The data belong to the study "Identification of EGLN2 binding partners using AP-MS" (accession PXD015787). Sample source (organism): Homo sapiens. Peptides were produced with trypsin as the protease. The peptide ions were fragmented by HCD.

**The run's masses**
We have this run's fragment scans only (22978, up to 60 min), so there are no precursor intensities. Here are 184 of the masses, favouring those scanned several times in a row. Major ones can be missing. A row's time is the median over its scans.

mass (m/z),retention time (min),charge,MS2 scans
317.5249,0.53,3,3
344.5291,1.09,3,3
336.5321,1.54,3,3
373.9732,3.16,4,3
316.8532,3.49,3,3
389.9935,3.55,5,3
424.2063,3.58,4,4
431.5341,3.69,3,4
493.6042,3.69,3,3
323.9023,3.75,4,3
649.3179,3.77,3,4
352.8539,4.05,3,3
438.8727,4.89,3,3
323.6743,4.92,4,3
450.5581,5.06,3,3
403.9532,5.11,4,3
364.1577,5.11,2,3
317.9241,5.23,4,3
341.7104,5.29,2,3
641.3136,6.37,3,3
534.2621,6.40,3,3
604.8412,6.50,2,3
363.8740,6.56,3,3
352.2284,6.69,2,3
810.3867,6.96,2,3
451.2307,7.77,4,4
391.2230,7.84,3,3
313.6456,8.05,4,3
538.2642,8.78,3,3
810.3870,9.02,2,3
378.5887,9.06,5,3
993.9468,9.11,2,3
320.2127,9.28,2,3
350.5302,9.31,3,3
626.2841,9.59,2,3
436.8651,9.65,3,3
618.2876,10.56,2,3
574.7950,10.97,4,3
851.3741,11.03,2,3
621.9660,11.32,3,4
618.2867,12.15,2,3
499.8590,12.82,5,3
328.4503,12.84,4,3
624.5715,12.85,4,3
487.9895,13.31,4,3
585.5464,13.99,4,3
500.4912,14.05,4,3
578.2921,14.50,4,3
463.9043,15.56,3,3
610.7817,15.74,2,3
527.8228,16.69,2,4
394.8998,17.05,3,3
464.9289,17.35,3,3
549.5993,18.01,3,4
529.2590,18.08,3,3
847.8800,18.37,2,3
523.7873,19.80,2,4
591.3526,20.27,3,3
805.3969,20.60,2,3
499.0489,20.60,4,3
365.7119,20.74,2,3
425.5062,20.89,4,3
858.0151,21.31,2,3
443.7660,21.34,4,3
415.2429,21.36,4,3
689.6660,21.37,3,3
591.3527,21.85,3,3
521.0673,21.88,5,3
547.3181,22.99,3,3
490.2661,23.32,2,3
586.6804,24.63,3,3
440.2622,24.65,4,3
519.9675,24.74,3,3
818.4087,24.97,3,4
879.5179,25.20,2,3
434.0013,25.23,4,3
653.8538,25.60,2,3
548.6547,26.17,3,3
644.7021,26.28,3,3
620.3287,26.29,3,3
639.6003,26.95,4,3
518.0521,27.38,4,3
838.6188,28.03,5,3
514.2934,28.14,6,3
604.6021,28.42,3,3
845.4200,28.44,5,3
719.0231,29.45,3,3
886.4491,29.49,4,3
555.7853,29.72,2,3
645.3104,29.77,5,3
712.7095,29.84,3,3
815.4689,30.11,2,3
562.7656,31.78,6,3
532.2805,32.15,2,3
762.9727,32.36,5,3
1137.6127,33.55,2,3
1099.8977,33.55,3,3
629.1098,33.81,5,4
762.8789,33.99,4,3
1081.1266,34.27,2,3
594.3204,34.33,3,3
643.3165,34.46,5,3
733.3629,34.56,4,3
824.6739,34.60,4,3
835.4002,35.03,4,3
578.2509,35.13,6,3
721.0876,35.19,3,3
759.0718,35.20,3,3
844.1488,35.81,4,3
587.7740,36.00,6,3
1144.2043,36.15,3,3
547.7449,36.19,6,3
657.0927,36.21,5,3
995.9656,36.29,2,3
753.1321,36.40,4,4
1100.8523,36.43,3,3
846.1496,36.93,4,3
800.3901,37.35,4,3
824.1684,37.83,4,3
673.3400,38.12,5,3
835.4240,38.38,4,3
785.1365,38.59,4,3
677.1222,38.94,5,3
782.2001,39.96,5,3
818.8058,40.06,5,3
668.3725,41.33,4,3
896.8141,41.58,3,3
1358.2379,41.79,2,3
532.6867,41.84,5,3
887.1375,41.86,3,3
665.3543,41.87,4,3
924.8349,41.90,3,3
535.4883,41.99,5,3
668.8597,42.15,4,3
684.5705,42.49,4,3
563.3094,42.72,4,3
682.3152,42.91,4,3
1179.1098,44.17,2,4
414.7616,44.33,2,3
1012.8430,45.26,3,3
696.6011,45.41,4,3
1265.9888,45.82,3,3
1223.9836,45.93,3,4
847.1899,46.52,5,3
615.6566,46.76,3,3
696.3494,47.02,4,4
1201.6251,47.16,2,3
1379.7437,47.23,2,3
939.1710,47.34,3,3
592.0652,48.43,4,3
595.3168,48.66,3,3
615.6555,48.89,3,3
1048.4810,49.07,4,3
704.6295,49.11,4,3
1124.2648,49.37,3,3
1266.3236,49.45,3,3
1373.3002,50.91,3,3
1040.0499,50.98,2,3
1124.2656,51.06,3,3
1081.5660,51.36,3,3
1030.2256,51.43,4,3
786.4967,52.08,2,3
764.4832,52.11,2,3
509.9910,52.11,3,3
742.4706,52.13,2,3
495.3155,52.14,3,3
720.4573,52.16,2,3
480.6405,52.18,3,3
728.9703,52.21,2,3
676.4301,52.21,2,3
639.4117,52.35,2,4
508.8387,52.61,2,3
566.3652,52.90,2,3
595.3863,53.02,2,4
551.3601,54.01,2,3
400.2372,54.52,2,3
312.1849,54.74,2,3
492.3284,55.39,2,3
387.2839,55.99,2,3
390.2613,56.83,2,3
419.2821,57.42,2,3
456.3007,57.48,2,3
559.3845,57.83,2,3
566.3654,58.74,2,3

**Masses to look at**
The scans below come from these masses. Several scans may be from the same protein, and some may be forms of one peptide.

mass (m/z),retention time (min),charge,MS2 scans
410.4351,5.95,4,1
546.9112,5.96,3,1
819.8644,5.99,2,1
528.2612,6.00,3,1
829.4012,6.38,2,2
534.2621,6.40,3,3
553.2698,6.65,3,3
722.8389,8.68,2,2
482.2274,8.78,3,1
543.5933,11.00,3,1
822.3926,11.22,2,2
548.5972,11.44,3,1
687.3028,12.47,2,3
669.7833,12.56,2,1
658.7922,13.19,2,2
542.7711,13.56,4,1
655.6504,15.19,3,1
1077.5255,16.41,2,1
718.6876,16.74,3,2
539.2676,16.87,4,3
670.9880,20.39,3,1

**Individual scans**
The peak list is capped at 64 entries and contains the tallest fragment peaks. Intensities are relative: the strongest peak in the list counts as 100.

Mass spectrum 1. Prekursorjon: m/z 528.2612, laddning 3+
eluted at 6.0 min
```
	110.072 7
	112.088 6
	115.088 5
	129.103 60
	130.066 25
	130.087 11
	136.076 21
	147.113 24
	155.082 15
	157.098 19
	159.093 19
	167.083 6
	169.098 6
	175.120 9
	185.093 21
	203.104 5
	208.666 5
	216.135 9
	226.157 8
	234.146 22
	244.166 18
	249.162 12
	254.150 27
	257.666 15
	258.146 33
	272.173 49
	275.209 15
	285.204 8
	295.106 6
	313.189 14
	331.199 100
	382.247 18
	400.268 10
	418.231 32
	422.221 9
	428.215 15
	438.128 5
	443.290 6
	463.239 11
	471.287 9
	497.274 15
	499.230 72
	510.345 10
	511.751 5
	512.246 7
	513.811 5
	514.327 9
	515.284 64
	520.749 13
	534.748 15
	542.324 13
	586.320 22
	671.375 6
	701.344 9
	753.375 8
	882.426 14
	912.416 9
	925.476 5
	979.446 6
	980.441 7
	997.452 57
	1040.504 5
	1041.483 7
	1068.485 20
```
Explained peaks: 331.199 = y(3), 499.230 = b(9)(2+), 515.284 = y(5), 129.103 = y(1)-H2O, 997.452 = b(9), 258.146 = y(5)(2+), 418.231 = y(4), 147.113 = y(1), 234.146 = y(2), 586.320 = y(6), 185.093 = internal PS, 1068.485 = b(10), 157.098 = y(3)-H2O(2+), 159.093 = imm W, 534.748 = b(10)(2+), 497.274 = y(5)-H2O, 882.426 = b(8), 313.189 = y(3)-H2O, 542.324 = b(4), 130.087 = y(1)-NH3, 701.344 = y(7), 216.135 = y(2)-H2O, 471.287 = b(3), 514.327 = a(4), 912.416 = y(10), 285.204 = b(2), 980.441 = b(9)-H2O M+1, 112.088 = imm R-NH3, 443.290 = a(3), 167.083 = internal PS-H2O, 169.098 = internal AP, 979.446 = b(9)-H2O
ID: RKWAED[Dehydrated]GGDAPSPSK, 80%
Source protein: Prolyl hydroxylase EGLN2 (EGLN2, Q96KS0), if the peptide is right

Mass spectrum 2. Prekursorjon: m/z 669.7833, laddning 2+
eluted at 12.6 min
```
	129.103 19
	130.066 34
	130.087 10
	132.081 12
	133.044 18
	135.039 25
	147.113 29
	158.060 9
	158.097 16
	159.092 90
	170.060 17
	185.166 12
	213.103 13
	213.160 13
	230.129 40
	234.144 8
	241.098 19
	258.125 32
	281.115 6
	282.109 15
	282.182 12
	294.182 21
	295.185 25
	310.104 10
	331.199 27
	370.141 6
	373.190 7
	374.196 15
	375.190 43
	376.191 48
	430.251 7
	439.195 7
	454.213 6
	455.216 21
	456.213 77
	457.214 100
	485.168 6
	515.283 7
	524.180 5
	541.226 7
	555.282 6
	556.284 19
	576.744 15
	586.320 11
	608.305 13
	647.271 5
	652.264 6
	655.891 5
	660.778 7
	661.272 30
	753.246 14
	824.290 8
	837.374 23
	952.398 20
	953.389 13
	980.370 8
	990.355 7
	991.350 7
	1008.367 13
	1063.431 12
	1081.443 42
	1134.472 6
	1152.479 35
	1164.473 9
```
Explained peaks: 159.092 = imm W, 1081.443 = y(11), 230.129 = a(2), 1152.479 = y(12), 258.125 = b(2), 661.272 = p-NH3(2+), 147.113 = y(1), 331.199 = y(3), 837.374 = y(9), 952.398 = y(10), 129.103 = y(1)-H2O, 576.744 = y(12)(2+), 753.246 = b(7), 1008.367 = b(10), 1063.431 = y(11)-H2O, 586.320 = y(6), 130.087 = y(1)-NH3, 824.290 = b(8), 234.144 = y(2), 980.370 = a(10), 515.283 = y(5), 991.350 = b(10)-H2O M+1, 541.226 = y(11)(2+), 990.355 = b(10)-H2O, 660.778 = p-H2O(2+), 1134.472 = y(12)-H2O
ID: WAEDGGDAPSPSK with a sodium ion in place of a proton (+21.982 Da) (unlocalised), 90%
Source protein: Prolyl hydroxylase EGLN2 (EGLN2, Q96KS0)

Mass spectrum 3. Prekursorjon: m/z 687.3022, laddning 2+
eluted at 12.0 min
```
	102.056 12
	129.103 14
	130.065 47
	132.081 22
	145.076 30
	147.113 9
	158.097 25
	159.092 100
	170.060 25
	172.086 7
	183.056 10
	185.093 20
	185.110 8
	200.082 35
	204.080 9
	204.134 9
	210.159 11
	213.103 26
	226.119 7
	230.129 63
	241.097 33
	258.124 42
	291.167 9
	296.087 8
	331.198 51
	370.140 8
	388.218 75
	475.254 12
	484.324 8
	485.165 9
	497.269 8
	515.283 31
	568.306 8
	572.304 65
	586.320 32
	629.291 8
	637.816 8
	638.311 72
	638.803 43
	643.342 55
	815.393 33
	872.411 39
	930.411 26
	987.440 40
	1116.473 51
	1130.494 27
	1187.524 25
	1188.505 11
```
Explained peaks: -
ID: unidentified

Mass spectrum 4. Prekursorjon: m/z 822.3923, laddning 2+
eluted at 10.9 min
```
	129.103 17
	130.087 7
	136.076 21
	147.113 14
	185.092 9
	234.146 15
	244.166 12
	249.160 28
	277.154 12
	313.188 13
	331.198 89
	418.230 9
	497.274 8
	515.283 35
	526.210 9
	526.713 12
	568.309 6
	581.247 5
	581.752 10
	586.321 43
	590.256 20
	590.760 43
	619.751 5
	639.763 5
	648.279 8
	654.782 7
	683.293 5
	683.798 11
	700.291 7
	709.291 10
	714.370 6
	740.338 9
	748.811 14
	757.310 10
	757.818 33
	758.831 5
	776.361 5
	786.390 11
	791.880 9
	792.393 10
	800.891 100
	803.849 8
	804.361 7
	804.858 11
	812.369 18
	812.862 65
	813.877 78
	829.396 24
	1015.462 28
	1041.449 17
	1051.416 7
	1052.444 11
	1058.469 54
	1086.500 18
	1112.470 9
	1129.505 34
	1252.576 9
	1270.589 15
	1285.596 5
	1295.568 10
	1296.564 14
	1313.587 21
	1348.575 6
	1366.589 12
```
Relative to scan 2, this peptide measures about 305.22 Da heavier. Recurring here: that scan's y(1), y(2), y(3), y(5) and y(6). Shifted by that mass: that scan's b(7) to 1058.469 (b(9) here), b(8) to 1129.505 (b(10) here), b(10) to 1313.587 (b(12) here).
Explained peaks: 331.198 = y(3), 813.877 = p-NH3(2+), 1058.469 = b(9), 586.321 = y(6), 515.283 = y(5), 1129.505 = b(10), 829.396 = b(6), 1313.587 = b(12), 812.369 = b(6)-NH3, 129.103 = y(1)-H2O, 1041.449 = b(9)-NH3, 234.146 = y(2), 1296.564 = b(12)-NH3, 147.113 = y(1), 313.188 = y(3)-H2O, 1295.568 = b(12)-H2O, 418.230 = y(4), 1112.470 = b(10)-NH3, 185.092 = internal PS, 740.338 = b(14)-H2O(2+), 497.274 = y(5)-H2O, 130.087 = y(1)-NH3, 714.370 = b(5), 1285.596 = a(12)
ID: RK[Carbamyl]WAEDGGDAPSPSK, 85%
Source protein: Prolyl hydroxylase EGLN2 (EGLN2, Q96KS0)

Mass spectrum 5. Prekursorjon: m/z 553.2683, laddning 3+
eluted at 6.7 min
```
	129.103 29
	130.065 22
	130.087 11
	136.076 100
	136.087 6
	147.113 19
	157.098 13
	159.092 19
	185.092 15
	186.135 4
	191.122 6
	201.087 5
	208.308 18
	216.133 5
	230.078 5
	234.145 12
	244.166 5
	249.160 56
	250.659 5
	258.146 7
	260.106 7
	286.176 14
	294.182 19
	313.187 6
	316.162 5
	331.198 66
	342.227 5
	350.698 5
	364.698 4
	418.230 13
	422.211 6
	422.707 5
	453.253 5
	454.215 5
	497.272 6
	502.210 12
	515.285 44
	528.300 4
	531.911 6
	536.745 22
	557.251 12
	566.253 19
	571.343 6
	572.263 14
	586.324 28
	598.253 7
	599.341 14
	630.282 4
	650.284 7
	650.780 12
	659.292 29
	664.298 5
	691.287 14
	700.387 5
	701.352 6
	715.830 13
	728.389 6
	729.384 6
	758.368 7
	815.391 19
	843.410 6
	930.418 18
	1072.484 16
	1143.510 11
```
Explained peaks: 331.198 = y(3), 515.285 = y(5), 129.103 = y(1)-H2O, 586.324 = y(6), 536.745 = b(9)(2+), 815.391 = y(9), 159.092 = imm W, 147.113 = y(1), 930.418 = y(10), 1072.484 = b(9), 185.092 = internal PS, 572.263 = b(10)(2+), 599.341 = b(4), 418.230 = y(4), 157.098 = y(3)-H2O(2+), 234.145 = y(2), 130.087 = y(1)-NH3, 1143.510 = b(10), 258.146 = y(5)(2+), 650.284 = y(13)-NH3(2+), 758.368 = y(8), 313.187 = y(3)-H2O, 701.352 = y(7), 843.410 = b(6), 728.389 = b(5), 497.272 = y(5)-H2O, 422.211 = b(6)(2+), 664.298 = b(12)(2+), 230.078 = internal DGG, 216.133 = y(2)-H2O, 342.227 = b(2), 700.387 = a(5), 201.087 = internal AE, 364.698 = b(5)(2+), 528.300 = b(3)
ID: RK[Carbamidomethyl]WAEDGGDAPSPSK, 35% or [Carbamidomethyl]-RKWAEDGGDAPSPSK, 35%
The peaks do not settle the modification site.
Source protein: Prolyl hydroxylase EGLN2 (EGLN2, Q96KS0), if the peptide is right

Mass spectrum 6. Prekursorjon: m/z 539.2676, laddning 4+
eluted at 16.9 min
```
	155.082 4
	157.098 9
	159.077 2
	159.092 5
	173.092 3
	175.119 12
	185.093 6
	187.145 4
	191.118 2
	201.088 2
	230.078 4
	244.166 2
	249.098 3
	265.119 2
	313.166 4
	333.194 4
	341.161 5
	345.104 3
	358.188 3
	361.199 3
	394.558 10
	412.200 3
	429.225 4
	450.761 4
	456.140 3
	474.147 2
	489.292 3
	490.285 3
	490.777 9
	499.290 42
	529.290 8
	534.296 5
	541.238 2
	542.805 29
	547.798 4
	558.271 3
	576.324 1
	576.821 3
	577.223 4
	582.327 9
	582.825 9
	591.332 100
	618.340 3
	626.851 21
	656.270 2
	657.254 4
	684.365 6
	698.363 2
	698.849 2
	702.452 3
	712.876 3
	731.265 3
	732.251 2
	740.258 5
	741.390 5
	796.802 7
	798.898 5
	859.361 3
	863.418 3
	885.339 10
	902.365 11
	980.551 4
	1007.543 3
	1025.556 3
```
Explained peaks: 591.332 = y(10)(2+), 499.290 = y(8)(2+), 542.805 = y(9)(2+), 626.851 = y(11)(2+), 175.119 = y(1), 902.365 = b(8), 885.339 = b(8)-NH3, 394.558 = y(10)(3+), 490.777 = y(8)-NH3(2+), 582.825 = y(10)-NH3(2+), 582.327 = y(10)-H2O(2+), 157.098 = internal PS-CO, 529.290 = y(4), 684.365 = y(12)(2+), 185.093 = internal PS, 741.390 = y(14)(2+), 534.296 = y(9)-NH3(2+), 798.898 = y(15)(2+), 159.092 = imm W, 341.161 = b(2)-NH3, 230.078 = internal DGG, 450.761 = y(7)(2+), 980.551 = y(8)-NH3, 333.194 = y(8)(3+), 429.225 = b(3), 712.876 = y(13)(2+), 173.092 = internal AE-CO, 618.340 = y(11)-NH3(2+), 358.188 = b(2), 412.200 = b(3)-NH3, 345.104 = internal DGGD, 490.285 = y(8)-H2O(2+), 863.418 = y(16)(2+), 558.271 = b(4), 656.270 = b(5)-NH3, 201.088 = internal AE, 541.238 = b(4)-NH3
ID: [Carbamyl]-KWAEDGGDAPSPSKRPWAR, 90%
Source protein: Prolyl hydroxylase EGLN2 (EGLN2, Q96KS0)

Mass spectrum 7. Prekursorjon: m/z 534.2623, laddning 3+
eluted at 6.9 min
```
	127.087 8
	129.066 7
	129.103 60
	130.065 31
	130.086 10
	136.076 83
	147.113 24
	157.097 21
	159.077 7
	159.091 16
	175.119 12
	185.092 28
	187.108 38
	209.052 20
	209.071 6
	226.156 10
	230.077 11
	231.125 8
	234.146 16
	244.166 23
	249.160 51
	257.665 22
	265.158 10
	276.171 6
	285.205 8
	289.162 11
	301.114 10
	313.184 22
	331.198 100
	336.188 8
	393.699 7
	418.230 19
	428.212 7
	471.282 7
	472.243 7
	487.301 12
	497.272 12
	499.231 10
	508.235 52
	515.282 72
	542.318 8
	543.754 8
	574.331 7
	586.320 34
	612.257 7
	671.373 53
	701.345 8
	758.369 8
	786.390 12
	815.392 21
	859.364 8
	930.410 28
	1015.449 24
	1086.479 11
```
Compared with scan 4, the neutral mass is about 43.00 Da lighter. The peaks in common include that scan's y(1), y(2), y(3), y(4), y(5) and y(6). Moved by the same mass: scan 4's b(5) to 671.373, b(6) to 786.390, b(9) to 1015.449, b(10) to 1086.479.
Explained peaks: 331.198 = y(3), 515.282 = y(5), 129.103 = y(1)-H2O, 671.373 = b(5), 508.235 = b(9)(2+), 586.320 = y(6), 185.092 = internal PS, 930.410 = y(10), 147.113 = y(1), 1015.449 = b(9), 313.184 = y(3)-H2O, 157.097 = y(3)-H2O(2+), 815.392 = y(9), 418.230 = y(4), 159.091 = imm W, 234.146 = y(2), 786.390 = b(6), 497.272 = y(5)-H2O, 1086.479 = b(10), 230.077 = internal DGG, 499.231 = b(9)-H2O(2+), 130.086 = y(1)-NH3, 301.114 = internal GGDA, 542.318 = b(4), 285.205 = b(2), 336.188 = b(5)(2+), 701.345 = y(7), 758.369 = y(8), 543.754 = b(10)(2+), 471.282 = b(3), 393.699 = b(6)(2+)
ID: RKWAEDGGDAPSPSK, 99%
Source protein: Prolyl hydroxylase EGLN2 (EGLN2, Q96KS0)

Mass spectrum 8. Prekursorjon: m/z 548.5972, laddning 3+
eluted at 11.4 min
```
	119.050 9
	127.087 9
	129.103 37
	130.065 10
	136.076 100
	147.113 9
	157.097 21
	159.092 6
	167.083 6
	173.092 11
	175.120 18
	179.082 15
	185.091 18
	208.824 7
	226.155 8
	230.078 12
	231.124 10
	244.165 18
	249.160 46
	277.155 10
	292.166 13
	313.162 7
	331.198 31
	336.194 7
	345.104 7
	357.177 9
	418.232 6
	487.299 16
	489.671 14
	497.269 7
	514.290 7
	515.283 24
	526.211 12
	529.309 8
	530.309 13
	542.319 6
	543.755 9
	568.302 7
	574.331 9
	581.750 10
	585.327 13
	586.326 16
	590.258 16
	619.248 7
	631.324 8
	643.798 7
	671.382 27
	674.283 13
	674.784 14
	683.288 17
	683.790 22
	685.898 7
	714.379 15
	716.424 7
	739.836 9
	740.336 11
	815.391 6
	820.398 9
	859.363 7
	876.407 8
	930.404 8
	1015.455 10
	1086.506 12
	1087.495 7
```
Same neutral mass as scan 4, at another charge and at about the same time. Shared peaks include scan 4's b(5), y(1), y(3), y(4), y(5) and y(6).
Explained peaks: 129.103 = y(1)-H2O, 331.198 = y(3), 515.283 = y(5), 157.097 = y(3)-H2O(2+), 586.326 = y(6), 714.379 = b(5), 585.327 = b(4), 230.078 = internal DGG, 740.336 = b(14)-H2O(2+), 147.113 = y(1), 497.269 = b(3)-NH3, 568.302 = b(4)-NH3, 514.290 = b(3), 345.104 = internal DGGD, 159.092 = imm W, 815.391 = y(9), 418.232 = y(4)
ID: RK[Carbamyl]WAEDGGDAPSPSK, 55% or [Carbamyl]-RKWAEDGGDAPSPSK, 35%
The peaks do not settle the modification site.
Source protein: Prolyl hydroxylase EGLN2 (EGLN2, Q96KS0)

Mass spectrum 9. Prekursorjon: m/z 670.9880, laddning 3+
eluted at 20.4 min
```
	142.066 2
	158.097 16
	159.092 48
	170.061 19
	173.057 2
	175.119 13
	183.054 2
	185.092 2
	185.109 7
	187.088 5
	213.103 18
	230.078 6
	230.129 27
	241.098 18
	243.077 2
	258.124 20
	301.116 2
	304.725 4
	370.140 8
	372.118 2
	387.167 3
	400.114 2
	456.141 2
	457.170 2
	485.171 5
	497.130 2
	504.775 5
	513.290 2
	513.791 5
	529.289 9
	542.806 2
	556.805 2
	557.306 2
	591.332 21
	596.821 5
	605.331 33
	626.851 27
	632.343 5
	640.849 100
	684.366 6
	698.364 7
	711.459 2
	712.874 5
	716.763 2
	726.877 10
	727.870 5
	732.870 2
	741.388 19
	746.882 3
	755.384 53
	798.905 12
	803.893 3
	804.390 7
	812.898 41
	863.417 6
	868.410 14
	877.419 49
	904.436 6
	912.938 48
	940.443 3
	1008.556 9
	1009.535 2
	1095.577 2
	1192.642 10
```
Explained peaks: 640.849 = y(11)(2+), 755.384 = y(14)(2+), 877.419 = y(16)(2+), 912.938 = y(17)(2+), 159.092 = imm W, 812.898 = y(15)(2+), 605.331 = y(10)(2+), 230.129 = a(2), 258.124 = b(2), 868.410 = y(16)-H2O(2+), 175.119 = y(1), 726.877 = y(13)(2+), 529.289 = y(4), 698.364 = y(12)(2+), 804.390 = y(15)-NH3(2+), 230.078 = internal DGG, 504.775 = y(8)-NH3(2+), 632.343 = y(11)-NH3(2+), 596.821 = y(10)-NH3(2+), 803.893 = y(15)-H2O(2+), 387.167 = b(3), 557.306 = y(9)(2+) M+1, 1095.577 = y(9)-NH3, 173.057 = internal DG, 185.092 = internal PS, 301.116 = internal GGDA, 513.290 = y(8)(2+), 556.805 = y(9)(2+)
ID: WAEDGGDAPSPS[Formyl]KRPWAR, 40% or WAEDGGDAPSPSK[Formyl]RPWAR, 40%
The peaks do not settle the modification site.
Source protein: Prolyl hydroxylase EGLN2 (EGLN2, Q96KS0)

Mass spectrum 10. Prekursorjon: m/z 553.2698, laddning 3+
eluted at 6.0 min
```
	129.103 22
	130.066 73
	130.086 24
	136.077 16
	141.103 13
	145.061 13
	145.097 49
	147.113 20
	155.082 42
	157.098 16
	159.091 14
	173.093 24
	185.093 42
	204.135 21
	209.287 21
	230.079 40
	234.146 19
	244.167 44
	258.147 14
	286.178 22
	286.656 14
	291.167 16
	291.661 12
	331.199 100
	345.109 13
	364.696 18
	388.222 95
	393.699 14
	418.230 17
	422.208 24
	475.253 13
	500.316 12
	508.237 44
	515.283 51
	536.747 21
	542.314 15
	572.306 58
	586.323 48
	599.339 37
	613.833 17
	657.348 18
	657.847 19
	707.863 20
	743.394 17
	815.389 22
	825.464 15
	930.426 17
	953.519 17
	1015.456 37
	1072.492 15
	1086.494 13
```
Explained peaks: 331.199 = y(3), 515.283 = y(5), 586.323 = y(6), 230.079 = internal DGG, 599.339 = b(4), 422.208 = b(6)(2+), 130.086 = y(1)-NH3, 815.389 = y(9), 129.103 = y(1)-H2O, 536.747 = b(9)(2+), 147.113 = y(1), 234.146 = y(2), 364.696 = b(5)(2+), 418.230 = y(4), 930.426 = y(10), 291.167 = b(4)-H2O(2+), 157.098 = y(3)-H2O(2+), 1072.492 = b(9), 159.091 = imm W, 258.147 = y(5)(2+), 500.316 = a(3), 291.661 = b(4)-NH3(2+)
ID: RK[Carbamidomethyl]WAEDGGDAPSPSK, 40% or [Carbamidomethyl]-RKWAEDGGDAPSPSK, 20% or RKWAE[Carbamidomethyl]DGGDAPSPSK, 5%
The peaks do not settle the modification site.
Source protein: Prolyl hydroxylase EGLN2 (EGLN2, Q96KS0), if the peptide is right

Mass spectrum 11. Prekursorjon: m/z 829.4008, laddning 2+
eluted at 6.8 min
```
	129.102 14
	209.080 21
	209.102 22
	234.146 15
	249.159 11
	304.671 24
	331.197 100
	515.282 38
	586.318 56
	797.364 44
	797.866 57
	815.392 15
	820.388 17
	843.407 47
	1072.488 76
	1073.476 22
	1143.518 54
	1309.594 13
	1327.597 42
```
Explained peaks: 331.197 = y(3), 1072.488 = b(9), 586.318 = y(6), 1143.518 = b(10), 843.407 = b(6), 1327.597 = b(12), 515.282 = y(5), 820.388 = p-H2O(2+), 234.146 = y(2), 815.392 = y(9), 129.102 = y(1)-H2O, 1309.594 = b(12)-H2O
ID: [Carbamidomethyl]-RKWAEDGGDAPSPSK, 15% or RK[Carbamidomethyl]WAEDGGDAPSPSK, 10% or RKWAED[Carbamidomethyl]GGDAPSPSK, 5%
The peaks do not settle the modification site.
Source protein: Prolyl hydroxylase EGLN2 (EGLN2, Q96KS0), if the peptide is right

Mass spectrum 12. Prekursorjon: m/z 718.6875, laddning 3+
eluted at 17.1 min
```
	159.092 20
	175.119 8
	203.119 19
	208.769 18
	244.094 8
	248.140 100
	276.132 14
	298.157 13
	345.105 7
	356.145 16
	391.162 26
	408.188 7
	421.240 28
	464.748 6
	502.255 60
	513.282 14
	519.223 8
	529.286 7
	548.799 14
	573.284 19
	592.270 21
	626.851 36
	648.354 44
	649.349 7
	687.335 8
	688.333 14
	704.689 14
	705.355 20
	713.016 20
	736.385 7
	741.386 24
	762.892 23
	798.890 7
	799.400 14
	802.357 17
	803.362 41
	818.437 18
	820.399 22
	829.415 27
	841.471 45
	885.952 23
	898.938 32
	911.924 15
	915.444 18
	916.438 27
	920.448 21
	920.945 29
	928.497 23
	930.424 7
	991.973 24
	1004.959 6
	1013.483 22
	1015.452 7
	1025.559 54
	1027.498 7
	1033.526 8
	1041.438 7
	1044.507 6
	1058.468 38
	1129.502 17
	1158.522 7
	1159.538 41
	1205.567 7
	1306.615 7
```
Explained peaks: 626.851 = y(11)(2+), 898.938 = y(17)(2+), 741.386 = y(14)(2+), 991.973 = y(18)(2+), 159.092 = imm W, 713.016 = p-NH3(3+), 175.119 = y(1), 798.890 = y(15)(2+), 529.286 = y(4)
ID: K[Carbamyl]WAEDGGDAPSPSKRPWAR, 25% or KWAEDGGDAPSPSK[Carbamyl]RPWAR, 10%
The peaks do not settle the modification site.
Source protein: Prolyl hydroxylase EGLN2 (EGLN2, Q96KS0), if the peptide is right

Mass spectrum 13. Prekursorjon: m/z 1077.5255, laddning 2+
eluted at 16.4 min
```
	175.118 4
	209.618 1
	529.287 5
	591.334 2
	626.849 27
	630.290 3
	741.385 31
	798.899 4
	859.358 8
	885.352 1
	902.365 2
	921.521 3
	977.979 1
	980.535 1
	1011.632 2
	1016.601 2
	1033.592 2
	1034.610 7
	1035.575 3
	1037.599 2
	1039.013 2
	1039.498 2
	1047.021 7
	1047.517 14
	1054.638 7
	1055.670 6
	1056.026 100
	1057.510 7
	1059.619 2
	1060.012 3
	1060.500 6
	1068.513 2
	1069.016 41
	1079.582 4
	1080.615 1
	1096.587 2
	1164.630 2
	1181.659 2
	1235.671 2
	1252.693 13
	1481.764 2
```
Explained peaks: 1069.016 = p-NH3(2+), 741.385 = y(14)(2+), 626.849 = y(11)(2+), 1252.693 = y(11), 529.287 = y(4), 798.899 = y(15)(2+), 175.118 = y(1), 902.365 = b(8), 1481.764 = y(14), 1181.659 = y(10), 1235.671 = y(11)-NH3, 1164.630 = y(10)-NH3, 591.334 = y(10)(2+), 980.535 = y(8)-NH3
ID: [Carbamyl]-KWAEDGGDAPSPSKRPWAR, 30% or K[Carbamyl]WAEDGGDAPSPSKRPWAR, 5%
The peaks do not settle the modification site.
Source protein: Prolyl hydroxylase EGLN2 (EGLN2, Q96KS0), if the peptide is right

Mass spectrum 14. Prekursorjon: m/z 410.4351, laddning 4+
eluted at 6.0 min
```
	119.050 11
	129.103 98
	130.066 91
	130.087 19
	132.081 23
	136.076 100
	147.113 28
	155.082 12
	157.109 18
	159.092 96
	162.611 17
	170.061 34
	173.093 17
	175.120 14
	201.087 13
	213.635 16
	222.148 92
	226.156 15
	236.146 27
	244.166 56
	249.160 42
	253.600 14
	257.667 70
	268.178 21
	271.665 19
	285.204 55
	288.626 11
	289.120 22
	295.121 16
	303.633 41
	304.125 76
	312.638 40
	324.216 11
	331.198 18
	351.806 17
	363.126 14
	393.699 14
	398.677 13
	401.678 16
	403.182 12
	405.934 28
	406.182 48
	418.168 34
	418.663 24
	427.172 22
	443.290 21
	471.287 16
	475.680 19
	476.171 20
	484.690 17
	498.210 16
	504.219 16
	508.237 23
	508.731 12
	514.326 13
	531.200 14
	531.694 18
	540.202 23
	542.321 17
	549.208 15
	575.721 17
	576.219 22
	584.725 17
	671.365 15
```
Relative to scan 7, this peptide measures about 37.95 Da heavier. Recurring here: scan 7's b(2), b(3), b(4), b(5), b(6)(2+), y(1) and y(3).
Explained peaks: 129.103 = y(1)-H2O, 159.092 = imm W, 285.204 = b(2), 406.182 = p-NH3(4+), 418.168 = y(9)-H2O(2+), 405.934 = p-H2O(4+), 147.113 = y(1), 236.146 = b(3)(2+), 418.663 = y(9)-NH3(2+), 540.202 = y(11)-H2O(2+), 427.172 = y(9)(2+), 576.219 = y(12)-NH3(2+), 268.178 = b(2)-NH3, 443.290 = a(3), 476.171 = y(10)-NH3(2+), 130.087 = y(1)-NH3, 271.665 = b(4)(2+), 475.680 = y(10)-H2O(2+), 331.198 = y(3), 575.721 = y(12)-H2O(2+), 351.806 = b(9)(3+), 584.725 = y(12)(2+), 484.690 = y(10)(2+), 542.321 = b(4), 498.210 = b(14)(3+), 471.287 = b(3), 549.208 = y(11)(2+), 671.365 = b(5), 393.699 = b(6)(2+), 514.326 = a(4)
ID: RKWAEDGGDAPSPSK with a calcium ion in place of two protons (+37.947 Da) (unlocalised), 85%
Source protein: Prolyl hydroxylase EGLN2 (EGLN2, Q96KS0)

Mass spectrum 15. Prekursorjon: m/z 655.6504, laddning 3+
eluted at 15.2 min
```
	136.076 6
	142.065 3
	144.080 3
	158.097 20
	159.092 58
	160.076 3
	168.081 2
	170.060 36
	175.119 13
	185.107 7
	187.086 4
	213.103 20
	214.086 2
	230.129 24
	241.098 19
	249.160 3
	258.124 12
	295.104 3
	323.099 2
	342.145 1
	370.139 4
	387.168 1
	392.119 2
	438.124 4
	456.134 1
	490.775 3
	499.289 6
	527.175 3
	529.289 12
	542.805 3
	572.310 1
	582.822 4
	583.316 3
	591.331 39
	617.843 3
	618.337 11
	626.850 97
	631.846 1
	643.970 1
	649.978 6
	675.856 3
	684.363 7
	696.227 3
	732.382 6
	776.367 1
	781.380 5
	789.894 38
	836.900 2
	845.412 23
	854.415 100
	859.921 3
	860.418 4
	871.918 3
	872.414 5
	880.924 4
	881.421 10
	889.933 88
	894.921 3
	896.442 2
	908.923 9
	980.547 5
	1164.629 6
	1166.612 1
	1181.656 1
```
Explained peaks: 854.415 = y(16)(2+), 626.850 = y(11)(2+), 889.933 = y(17)(2+), 159.092 = imm W, 591.331 = y(10)(2+), 789.894 = y(15)(2+), 230.129 = a(2), 845.412 = y(16)-H2O(2+), 175.119 = y(1), 258.124 = b(2), 529.289 = y(4), 618.337 = y(11)-NH3(2+), 881.421 = y(17)-NH3(2+), 649.978 = p-NH3(3+), 499.289 = y(8)(2+), 1164.629 = y(10)-NH3, 732.382 = y(14)(2+), 781.380 = y(15)-NH3(2+), 980.547 = y(8)-NH3, 582.822 = y(10)-NH3(2+), 880.924 = y(17)-H2O(2+), 542.805 = y(9)(2+), 490.775 = y(8)-NH3(2+), 617.843 = y(11)-H2O(2+), 1181.656 = y(10), 387.168 = b(3)
ID: WAEDGGD[Dehydrated]APSPSKRPWAR, 35% or WAED[Dehydrated]GGDAPSPSKRPWAR, 25%
The peaks do not settle the modification site.
Source protein: Prolyl hydroxylase EGLN2 (EGLN2, Q96KS0), if the peptide is right

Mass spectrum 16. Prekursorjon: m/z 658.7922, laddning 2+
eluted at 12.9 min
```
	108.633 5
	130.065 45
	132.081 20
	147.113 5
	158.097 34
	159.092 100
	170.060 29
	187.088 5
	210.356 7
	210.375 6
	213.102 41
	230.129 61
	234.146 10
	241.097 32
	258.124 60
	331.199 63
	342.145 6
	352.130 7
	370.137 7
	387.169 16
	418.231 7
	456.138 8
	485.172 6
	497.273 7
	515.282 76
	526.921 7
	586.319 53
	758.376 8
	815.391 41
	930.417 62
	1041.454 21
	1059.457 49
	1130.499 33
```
Relative to scan 2, this peptide measures about 21.98 Da lighter. The peaks in common include scan 2's b(2), y(1), y(2), y(3), y(5) and y(6). Moved by the same mass: that scan's y(9) to 815.391, y(10) to 930.417, y(11) to 1059.457, y(12) to 1130.499.
Explained peaks: 159.092 = imm W, 515.282 = y(5), 331.199 = y(3), 930.417 = y(10), 230.129 = a(2), 258.124 = b(2), 586.319 = y(6), 1059.457 = y(11), 815.391 = y(9), 1130.499 = y(12), 1041.454 = y(11)-H2O, 387.169 = b(3), 234.146 = y(2), 758.376 = y(8), 418.231 = y(4), 497.273 = y(5)-H2O, 147.113 = y(1)
ID: WAEDGGDAPSPSK, 99%
Source protein: Prolyl hydroxylase EGLN2 (EGLN2, Q96KS0)

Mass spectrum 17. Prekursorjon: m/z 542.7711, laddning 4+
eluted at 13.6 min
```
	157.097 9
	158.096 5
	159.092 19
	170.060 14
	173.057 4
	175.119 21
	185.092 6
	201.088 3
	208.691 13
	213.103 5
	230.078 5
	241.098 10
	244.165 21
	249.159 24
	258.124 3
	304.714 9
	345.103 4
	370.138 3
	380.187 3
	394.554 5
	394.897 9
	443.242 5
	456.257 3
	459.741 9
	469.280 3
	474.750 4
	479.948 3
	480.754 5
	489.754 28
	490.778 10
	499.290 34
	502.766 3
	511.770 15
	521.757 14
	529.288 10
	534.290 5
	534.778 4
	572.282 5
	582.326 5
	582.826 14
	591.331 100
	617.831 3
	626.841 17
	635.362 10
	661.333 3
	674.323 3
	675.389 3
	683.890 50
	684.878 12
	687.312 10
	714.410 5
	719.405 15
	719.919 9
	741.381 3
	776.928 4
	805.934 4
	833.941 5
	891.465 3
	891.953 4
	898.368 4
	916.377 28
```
Explained peaks: 591.331 = y(10)(2+), 499.290 = y(8)(2+), 916.377 = b(8), 175.119 = y(1), 159.092 = imm W, 626.841 = y(11)(2+), 582.826 = y(10)-NH3(2+), 529.288 = y(4), 490.778 = y(8)-NH3(2+), 687.312 = b(5), 157.097 = internal PS-CO, 185.092 = internal PS, 572.282 = b(4), 230.078 = internal DGG, 443.242 = b(3), 534.290 = y(9)-NH3(2+), 394.554 = y(10)(3+), 582.326 = y(10)-H2O(2+), 345.103 = internal DGGD, 898.368 = b(8)-H2O, 173.057 = internal DG, 741.381 = y(14)(2+), 201.088 = internal AE, 258.124 = internal WA
ID: K[Carbamidomethyl]WAEDGGDAPSPSKRPWAR, 25% or [Carbamidomethyl]-KWAEDGGDAPSPSKRPWAR, 10%
The peaks do not settle the modification site.
Source protein: Prolyl hydroxylase EGLN2 (EGLN2, Q96KS0), if the peptide is right

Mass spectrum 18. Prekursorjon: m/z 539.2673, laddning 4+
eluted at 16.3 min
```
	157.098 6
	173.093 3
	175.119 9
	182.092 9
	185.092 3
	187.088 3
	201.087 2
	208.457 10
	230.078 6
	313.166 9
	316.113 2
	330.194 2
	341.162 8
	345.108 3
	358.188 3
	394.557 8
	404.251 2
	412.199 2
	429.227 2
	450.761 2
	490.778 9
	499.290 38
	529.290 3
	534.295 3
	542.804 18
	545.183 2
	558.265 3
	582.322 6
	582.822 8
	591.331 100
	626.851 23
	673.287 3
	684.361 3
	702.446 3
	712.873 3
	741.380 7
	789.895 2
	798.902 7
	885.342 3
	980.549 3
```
Same precursor as scan 6. Shared peaks include scan 6's y(9)(2+), y(10)(2+), y(10)(3+), y(11)(2+), y(12)(2+), y(13)(2+), y(14)(2+) and y(15)(2+).
Explained peaks: 591.331 = y(10)(2+), 499.290 = y(8)(2+), 626.851 = y(11)(2+), 542.804 = y(9)(2+), 175.119 = y(1), 490.778 = y(8)-NH3(2+), 341.162 = b(2)-NH3, 582.822 = y(10)-NH3(2+), 394.557 = y(10)(3+), 798.902 = y(15)(2+), 741.380 = y(14)(2+), 230.078 = internal DGG, 157.098 = internal PS-CO, 582.322 = y(10)-H2O(2+), 534.295 = y(9)-NH3(2+), 529.290 = y(4), 712.873 = y(13)(2+), 980.549 = y(8)-NH3, 558.265 = b(4), 673.287 = b(5), 684.361 = y(12)(2+), 173.093 = internal AE-CO, 358.188 = b(2), 185.092 = internal PS, 885.342 = b(8)-NH3, 412.199 = b(3)-NH3, 330.194 = a(2), 201.087 = internal AE, 450.761 = y(7)(2+), 429.227 = b(3), 316.113 = internal AED, 789.895 = y(15)-H2O(2+)
ID: [Carbamyl]-KWAEDGGDAPSPSKRPWAR, 75% or K[Carbamyl]WAEDGGDAPSPSKRPWAR, 10%
The peaks do not settle the modification site.
Source protein: Prolyl hydroxylase EGLN2 (EGLN2, Q96KS0)

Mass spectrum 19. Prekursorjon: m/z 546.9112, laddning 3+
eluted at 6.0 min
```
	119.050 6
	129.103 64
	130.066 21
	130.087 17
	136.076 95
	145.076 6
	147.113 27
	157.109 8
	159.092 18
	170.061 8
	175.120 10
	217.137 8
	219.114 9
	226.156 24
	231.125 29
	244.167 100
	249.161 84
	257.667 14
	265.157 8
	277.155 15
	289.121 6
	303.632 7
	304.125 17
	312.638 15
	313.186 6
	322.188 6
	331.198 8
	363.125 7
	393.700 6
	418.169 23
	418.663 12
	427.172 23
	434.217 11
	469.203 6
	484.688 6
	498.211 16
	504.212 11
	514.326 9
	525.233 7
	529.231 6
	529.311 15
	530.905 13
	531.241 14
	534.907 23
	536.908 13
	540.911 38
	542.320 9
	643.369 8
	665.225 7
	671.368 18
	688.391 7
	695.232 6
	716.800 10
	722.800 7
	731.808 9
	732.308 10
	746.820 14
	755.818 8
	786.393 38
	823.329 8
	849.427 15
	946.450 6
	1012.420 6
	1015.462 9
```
The same neutral mass and time as scan 14, whose b(4), b(5), b(6)(2+), b(14)(3+), y(3), y(9)(2+) and y(10)(2+) recur. So this is probably the same peptide, though this scan can't settle it alone.
Explained peaks: -
ID: no confident match

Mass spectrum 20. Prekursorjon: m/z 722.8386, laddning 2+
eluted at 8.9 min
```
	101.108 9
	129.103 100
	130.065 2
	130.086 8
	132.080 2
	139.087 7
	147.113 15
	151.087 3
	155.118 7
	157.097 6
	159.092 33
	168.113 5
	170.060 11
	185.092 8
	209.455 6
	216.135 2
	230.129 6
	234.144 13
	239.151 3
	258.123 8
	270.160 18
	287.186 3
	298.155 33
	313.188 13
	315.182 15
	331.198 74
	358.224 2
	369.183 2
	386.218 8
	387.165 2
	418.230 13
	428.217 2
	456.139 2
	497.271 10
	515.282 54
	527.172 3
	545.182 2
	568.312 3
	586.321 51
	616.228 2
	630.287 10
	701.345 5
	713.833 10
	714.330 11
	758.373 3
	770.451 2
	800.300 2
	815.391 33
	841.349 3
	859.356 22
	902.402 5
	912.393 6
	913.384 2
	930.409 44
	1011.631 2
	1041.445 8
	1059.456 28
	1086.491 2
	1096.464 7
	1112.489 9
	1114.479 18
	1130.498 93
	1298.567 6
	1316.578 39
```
Compared with scan 16, this peptide measures about 128.09 Da heavier. Shared peaks include that scan's y(3), y(4), y(5), y(6), y(8), y(9), y(11) and y(12). Shifted by that mass: that scan's b(2) to 386.218 (b(3) here).
Explained peaks: 129.103 = y(1)-H2O, 1130.498 = y(12), 331.198 = y(3), 515.282 = y(5), 586.321 = y(6), 1316.578 = y(13), 159.092 = imm W, 815.391 = y(9), 298.155 = b(2)-NH3, 1059.456 = y(11), 859.356 = b(8), 1114.479 = b(11), 147.113 = y(1), 315.182 = b(2), 418.230 = y(4), 234.144 = y(2), 313.188 = y(3)-H2O, 714.330 = p-NH3(2+), 630.287 = b(5), 713.833 = p-H2O(2+), 497.271 = y(5)-H2O, 101.108 = a(1), 1112.489 = y(12)-H2O, 386.218 = b(3), 1041.445 = y(11)-H2O, 185.092 = internal PS, 258.123 = internal WA, 130.086 = y(1)-NH3, 1096.464 = b(11)-H2O, 1298.567 = b(13), 912.393 = b(9)-H2O, 157.097 = internal PS-CO, 230.129 = internal WA-CO, 701.345 = y(7), 841.349 = b(8)-H2O, 568.312 = y(6)-H2O, 758.373 = y(8), 287.186 = a(2), 387.165 = internal WAE, 358.224 = a(3), 1086.491 = a(11), 216.135 = y(2)-H2O
ID: KWAEDGGDAPSPSK, 99%
Source protein: Prolyl hydroxylase EGLN2 (EGLN2, Q96KS0)

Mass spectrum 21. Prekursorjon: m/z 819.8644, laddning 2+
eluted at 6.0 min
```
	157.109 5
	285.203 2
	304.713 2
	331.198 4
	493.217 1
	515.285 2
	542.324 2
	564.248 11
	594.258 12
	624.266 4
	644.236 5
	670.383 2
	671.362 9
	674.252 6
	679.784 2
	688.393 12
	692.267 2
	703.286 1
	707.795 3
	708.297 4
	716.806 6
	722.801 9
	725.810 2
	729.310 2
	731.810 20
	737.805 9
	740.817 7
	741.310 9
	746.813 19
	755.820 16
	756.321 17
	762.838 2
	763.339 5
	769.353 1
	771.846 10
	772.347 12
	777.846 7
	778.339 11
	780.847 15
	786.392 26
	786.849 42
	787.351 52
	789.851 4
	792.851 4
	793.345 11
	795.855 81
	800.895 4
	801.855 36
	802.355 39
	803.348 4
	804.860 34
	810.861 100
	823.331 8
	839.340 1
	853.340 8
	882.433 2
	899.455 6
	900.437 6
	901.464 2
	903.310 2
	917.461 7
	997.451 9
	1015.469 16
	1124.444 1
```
Same neutral mass and time as scan 14, whose b(2), b(4), b(5) and y(3) recur. So it is probably the same peptide, though this scan can't settle it alone.
Explained peaks: -
ID: none found

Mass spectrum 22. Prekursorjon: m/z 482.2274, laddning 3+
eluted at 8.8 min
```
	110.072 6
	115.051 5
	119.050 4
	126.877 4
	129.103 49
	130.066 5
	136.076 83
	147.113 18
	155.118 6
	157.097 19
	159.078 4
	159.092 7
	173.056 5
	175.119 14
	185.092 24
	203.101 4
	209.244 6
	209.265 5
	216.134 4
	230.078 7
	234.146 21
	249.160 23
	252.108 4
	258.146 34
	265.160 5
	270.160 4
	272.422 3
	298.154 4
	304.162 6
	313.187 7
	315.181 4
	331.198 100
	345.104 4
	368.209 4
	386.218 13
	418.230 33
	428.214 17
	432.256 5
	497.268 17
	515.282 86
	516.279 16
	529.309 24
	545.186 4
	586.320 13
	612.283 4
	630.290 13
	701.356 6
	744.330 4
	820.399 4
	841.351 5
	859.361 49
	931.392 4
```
Same neutral mass as scan 20, in a different charge state and at about the same time. Shared peaks include scan 20's b(5), b(8), y(1), y(2), y(3), y(4), y(5) and y(6).
Explained peaks: 331.198 = y(3), 515.282 = y(5), 859.361 = b(8), 129.103 = y(1)-H2O, 258.146 = y(5)(2+), 418.230 = y(4), 185.092 = internal PS, 234.146 = y(2), 157.097 = y(3)-H2O(2+), 147.113 = y(1), 497.268 = y(5)-H2O, 386.218 = b(3), 586.320 = y(6), 630.290 = b(5), 313.187 = y(3)-H2O, 159.092 = imm W, 230.078 = internal DGG, 173.056 = internal DG, 841.351 = b(8)-H2O, 115.051 = internal GG, 612.283 = b(5)-H2O, 216.134 = y(2)-H2O, 298.154 = b(2)-NH3, 744.330 = b(7), 368.209 = b(3)-H2O, 315.181 = b(2), 345.104 = internal DGGD
ID: KWAEDGGDAPSPSK, 99%
Source protein: Prolyl hydroxylase EGLN2 (EGLN2, Q96KS0)

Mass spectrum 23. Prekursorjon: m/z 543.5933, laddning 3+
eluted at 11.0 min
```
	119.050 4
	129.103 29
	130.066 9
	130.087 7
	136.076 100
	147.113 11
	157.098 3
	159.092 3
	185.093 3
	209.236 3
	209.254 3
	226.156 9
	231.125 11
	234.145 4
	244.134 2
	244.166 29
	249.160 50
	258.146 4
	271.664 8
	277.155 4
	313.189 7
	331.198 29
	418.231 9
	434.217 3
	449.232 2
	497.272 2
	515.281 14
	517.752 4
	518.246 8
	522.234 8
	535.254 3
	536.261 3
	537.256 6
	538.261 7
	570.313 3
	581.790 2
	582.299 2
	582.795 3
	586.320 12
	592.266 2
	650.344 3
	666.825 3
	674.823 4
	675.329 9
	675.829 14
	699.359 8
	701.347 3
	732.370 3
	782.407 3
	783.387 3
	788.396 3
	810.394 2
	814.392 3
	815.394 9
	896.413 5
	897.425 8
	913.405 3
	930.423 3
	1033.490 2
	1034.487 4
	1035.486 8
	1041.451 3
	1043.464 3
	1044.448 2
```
Compared with scan 7, this peptide measures about 27.99 Da heavier. Recurring here: that scan's y(2), y(3), y(4), y(5), y(6), y(7), y(9) and y(10). Shifted by that mass, divided by the ion's charge: that scan's b(4) to 570.313, b(5) to 699.359, b(6) to 814.392, b(9) to 1043.464, b(9)(2+) to 522.234.
Explained peaks: 331.198 = y(3), 129.103 = y(1)-H2O, 515.281 = y(5), 586.320 = y(6), 147.113 = y(1), 418.231 = y(4), 815.394 = y(9), 522.234 = b(9)(2+), 699.359 = b(5), 130.087 = y(1)-NH3, 313.189 = y(3)-H2O, 258.146 = y(5)(2+), 234.145 = y(2), 814.392 = b(6), 930.423 = y(10), 1043.464 = b(9), 701.347 = y(7), 1041.451 = y(11)-H2O, 159.092 = imm W, 157.098 = y(3)-H2O(2+), 570.313 = b(4), 497.272 = y(5)-H2O
ID: [Formyl]-RKWAEDGGDAPSPSK, 60% or RK[Formyl]WAEDGGDAPSPSK, 20%
The peaks do not settle the modification site.
Source protein: Prolyl hydroxylase EGLN2 (EGLN2, Q96KS0), if the peptide is right

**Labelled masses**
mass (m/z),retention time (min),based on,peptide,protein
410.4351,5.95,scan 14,RKWAEDGGDAPSPSK with a calcium ion in place of two protons (+37.947 Da); the site is not settled,EGLN2
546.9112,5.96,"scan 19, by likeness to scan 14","RKWAEDGGDAPSPSK plus a calcium ion in place of two protons (+37.947 Da), site not determined",EGLN2
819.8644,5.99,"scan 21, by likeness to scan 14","RKWAEDGGDAPSPSK plus a calcium ion in place of two protons (+37.947 Da), site not determined",EGLN2
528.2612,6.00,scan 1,RKWAED[Dehydrated]GGDAPSPSK (uncertain),"EGLN2, if the peptide is right"
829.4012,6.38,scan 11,[Carbamidomethyl]-RKWAEDGGDAPSPSK (only a guess),"EGLN2, if the peptide is right"
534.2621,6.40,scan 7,RKWAEDGGDAPSPSK,EGLN2
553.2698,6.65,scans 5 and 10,RK[Carbamidomethyl]WAEDGGDAPSPSK (only a guess),"EGLN2, if the peptide is right"
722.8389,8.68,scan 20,KWAEDGGDAPSPSK,EGLN2
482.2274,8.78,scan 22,KWAEDGGDAPSPSK,EGLN2
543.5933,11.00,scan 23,[Formyl]-RKWAEDGGDAPSPSK (uncertain),"EGLN2, if the peptide is right"
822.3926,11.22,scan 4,RK[Carbamyl]WAEDGGDAPSPSK,EGLN2
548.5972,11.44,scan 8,RK[Carbamyl]WAEDGGDAPSPSK (site uncertain),EGLN2
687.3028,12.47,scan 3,no label,-
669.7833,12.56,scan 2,"WAEDGGDAPSPSK and a sodium ion in place of a proton (+21.982 Da), position not fixed by the fragments",EGLN2
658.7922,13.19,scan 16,WAEDGGDAPSPSK,EGLN2
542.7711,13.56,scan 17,K[Carbamidomethyl]WAEDGGDAPSPSKRPWAR (only a guess),"EGLN2, if the peptide is right"
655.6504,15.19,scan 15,WAEDGGD[Dehydrated]APSPSKRPWAR (only a guess),"EGLN2, if the peptide is right"
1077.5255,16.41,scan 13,[Carbamyl]-KWAEDGGDAPSPSKRPWAR (only a guess),"EGLN2, if the peptide is right"
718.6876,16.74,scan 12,K[Carbamyl]WAEDGGDAPSPSKRPWAR (only a guess),"EGLN2, if the peptide is right"
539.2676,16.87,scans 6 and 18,[Carbamyl]-KWAEDGGDAPSPSKRPWAR,EGLN2
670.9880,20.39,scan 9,WAEDGGDAPSPS[Formyl]KRPWAR (site uncertain),EGLN2

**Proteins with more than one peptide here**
- Scans 2, 4, 6, 7, 8, 9, 14, 16, 18, 20 and 22: 5 peptides of Prolyl hydroxylase EGLN2 (EGLN2, Q96KS0). These scans cover residues 119-138 of its 407 residues. Scans 1, 5, 10, 11, 12, 13, 15, 17 and 23 may belong here too.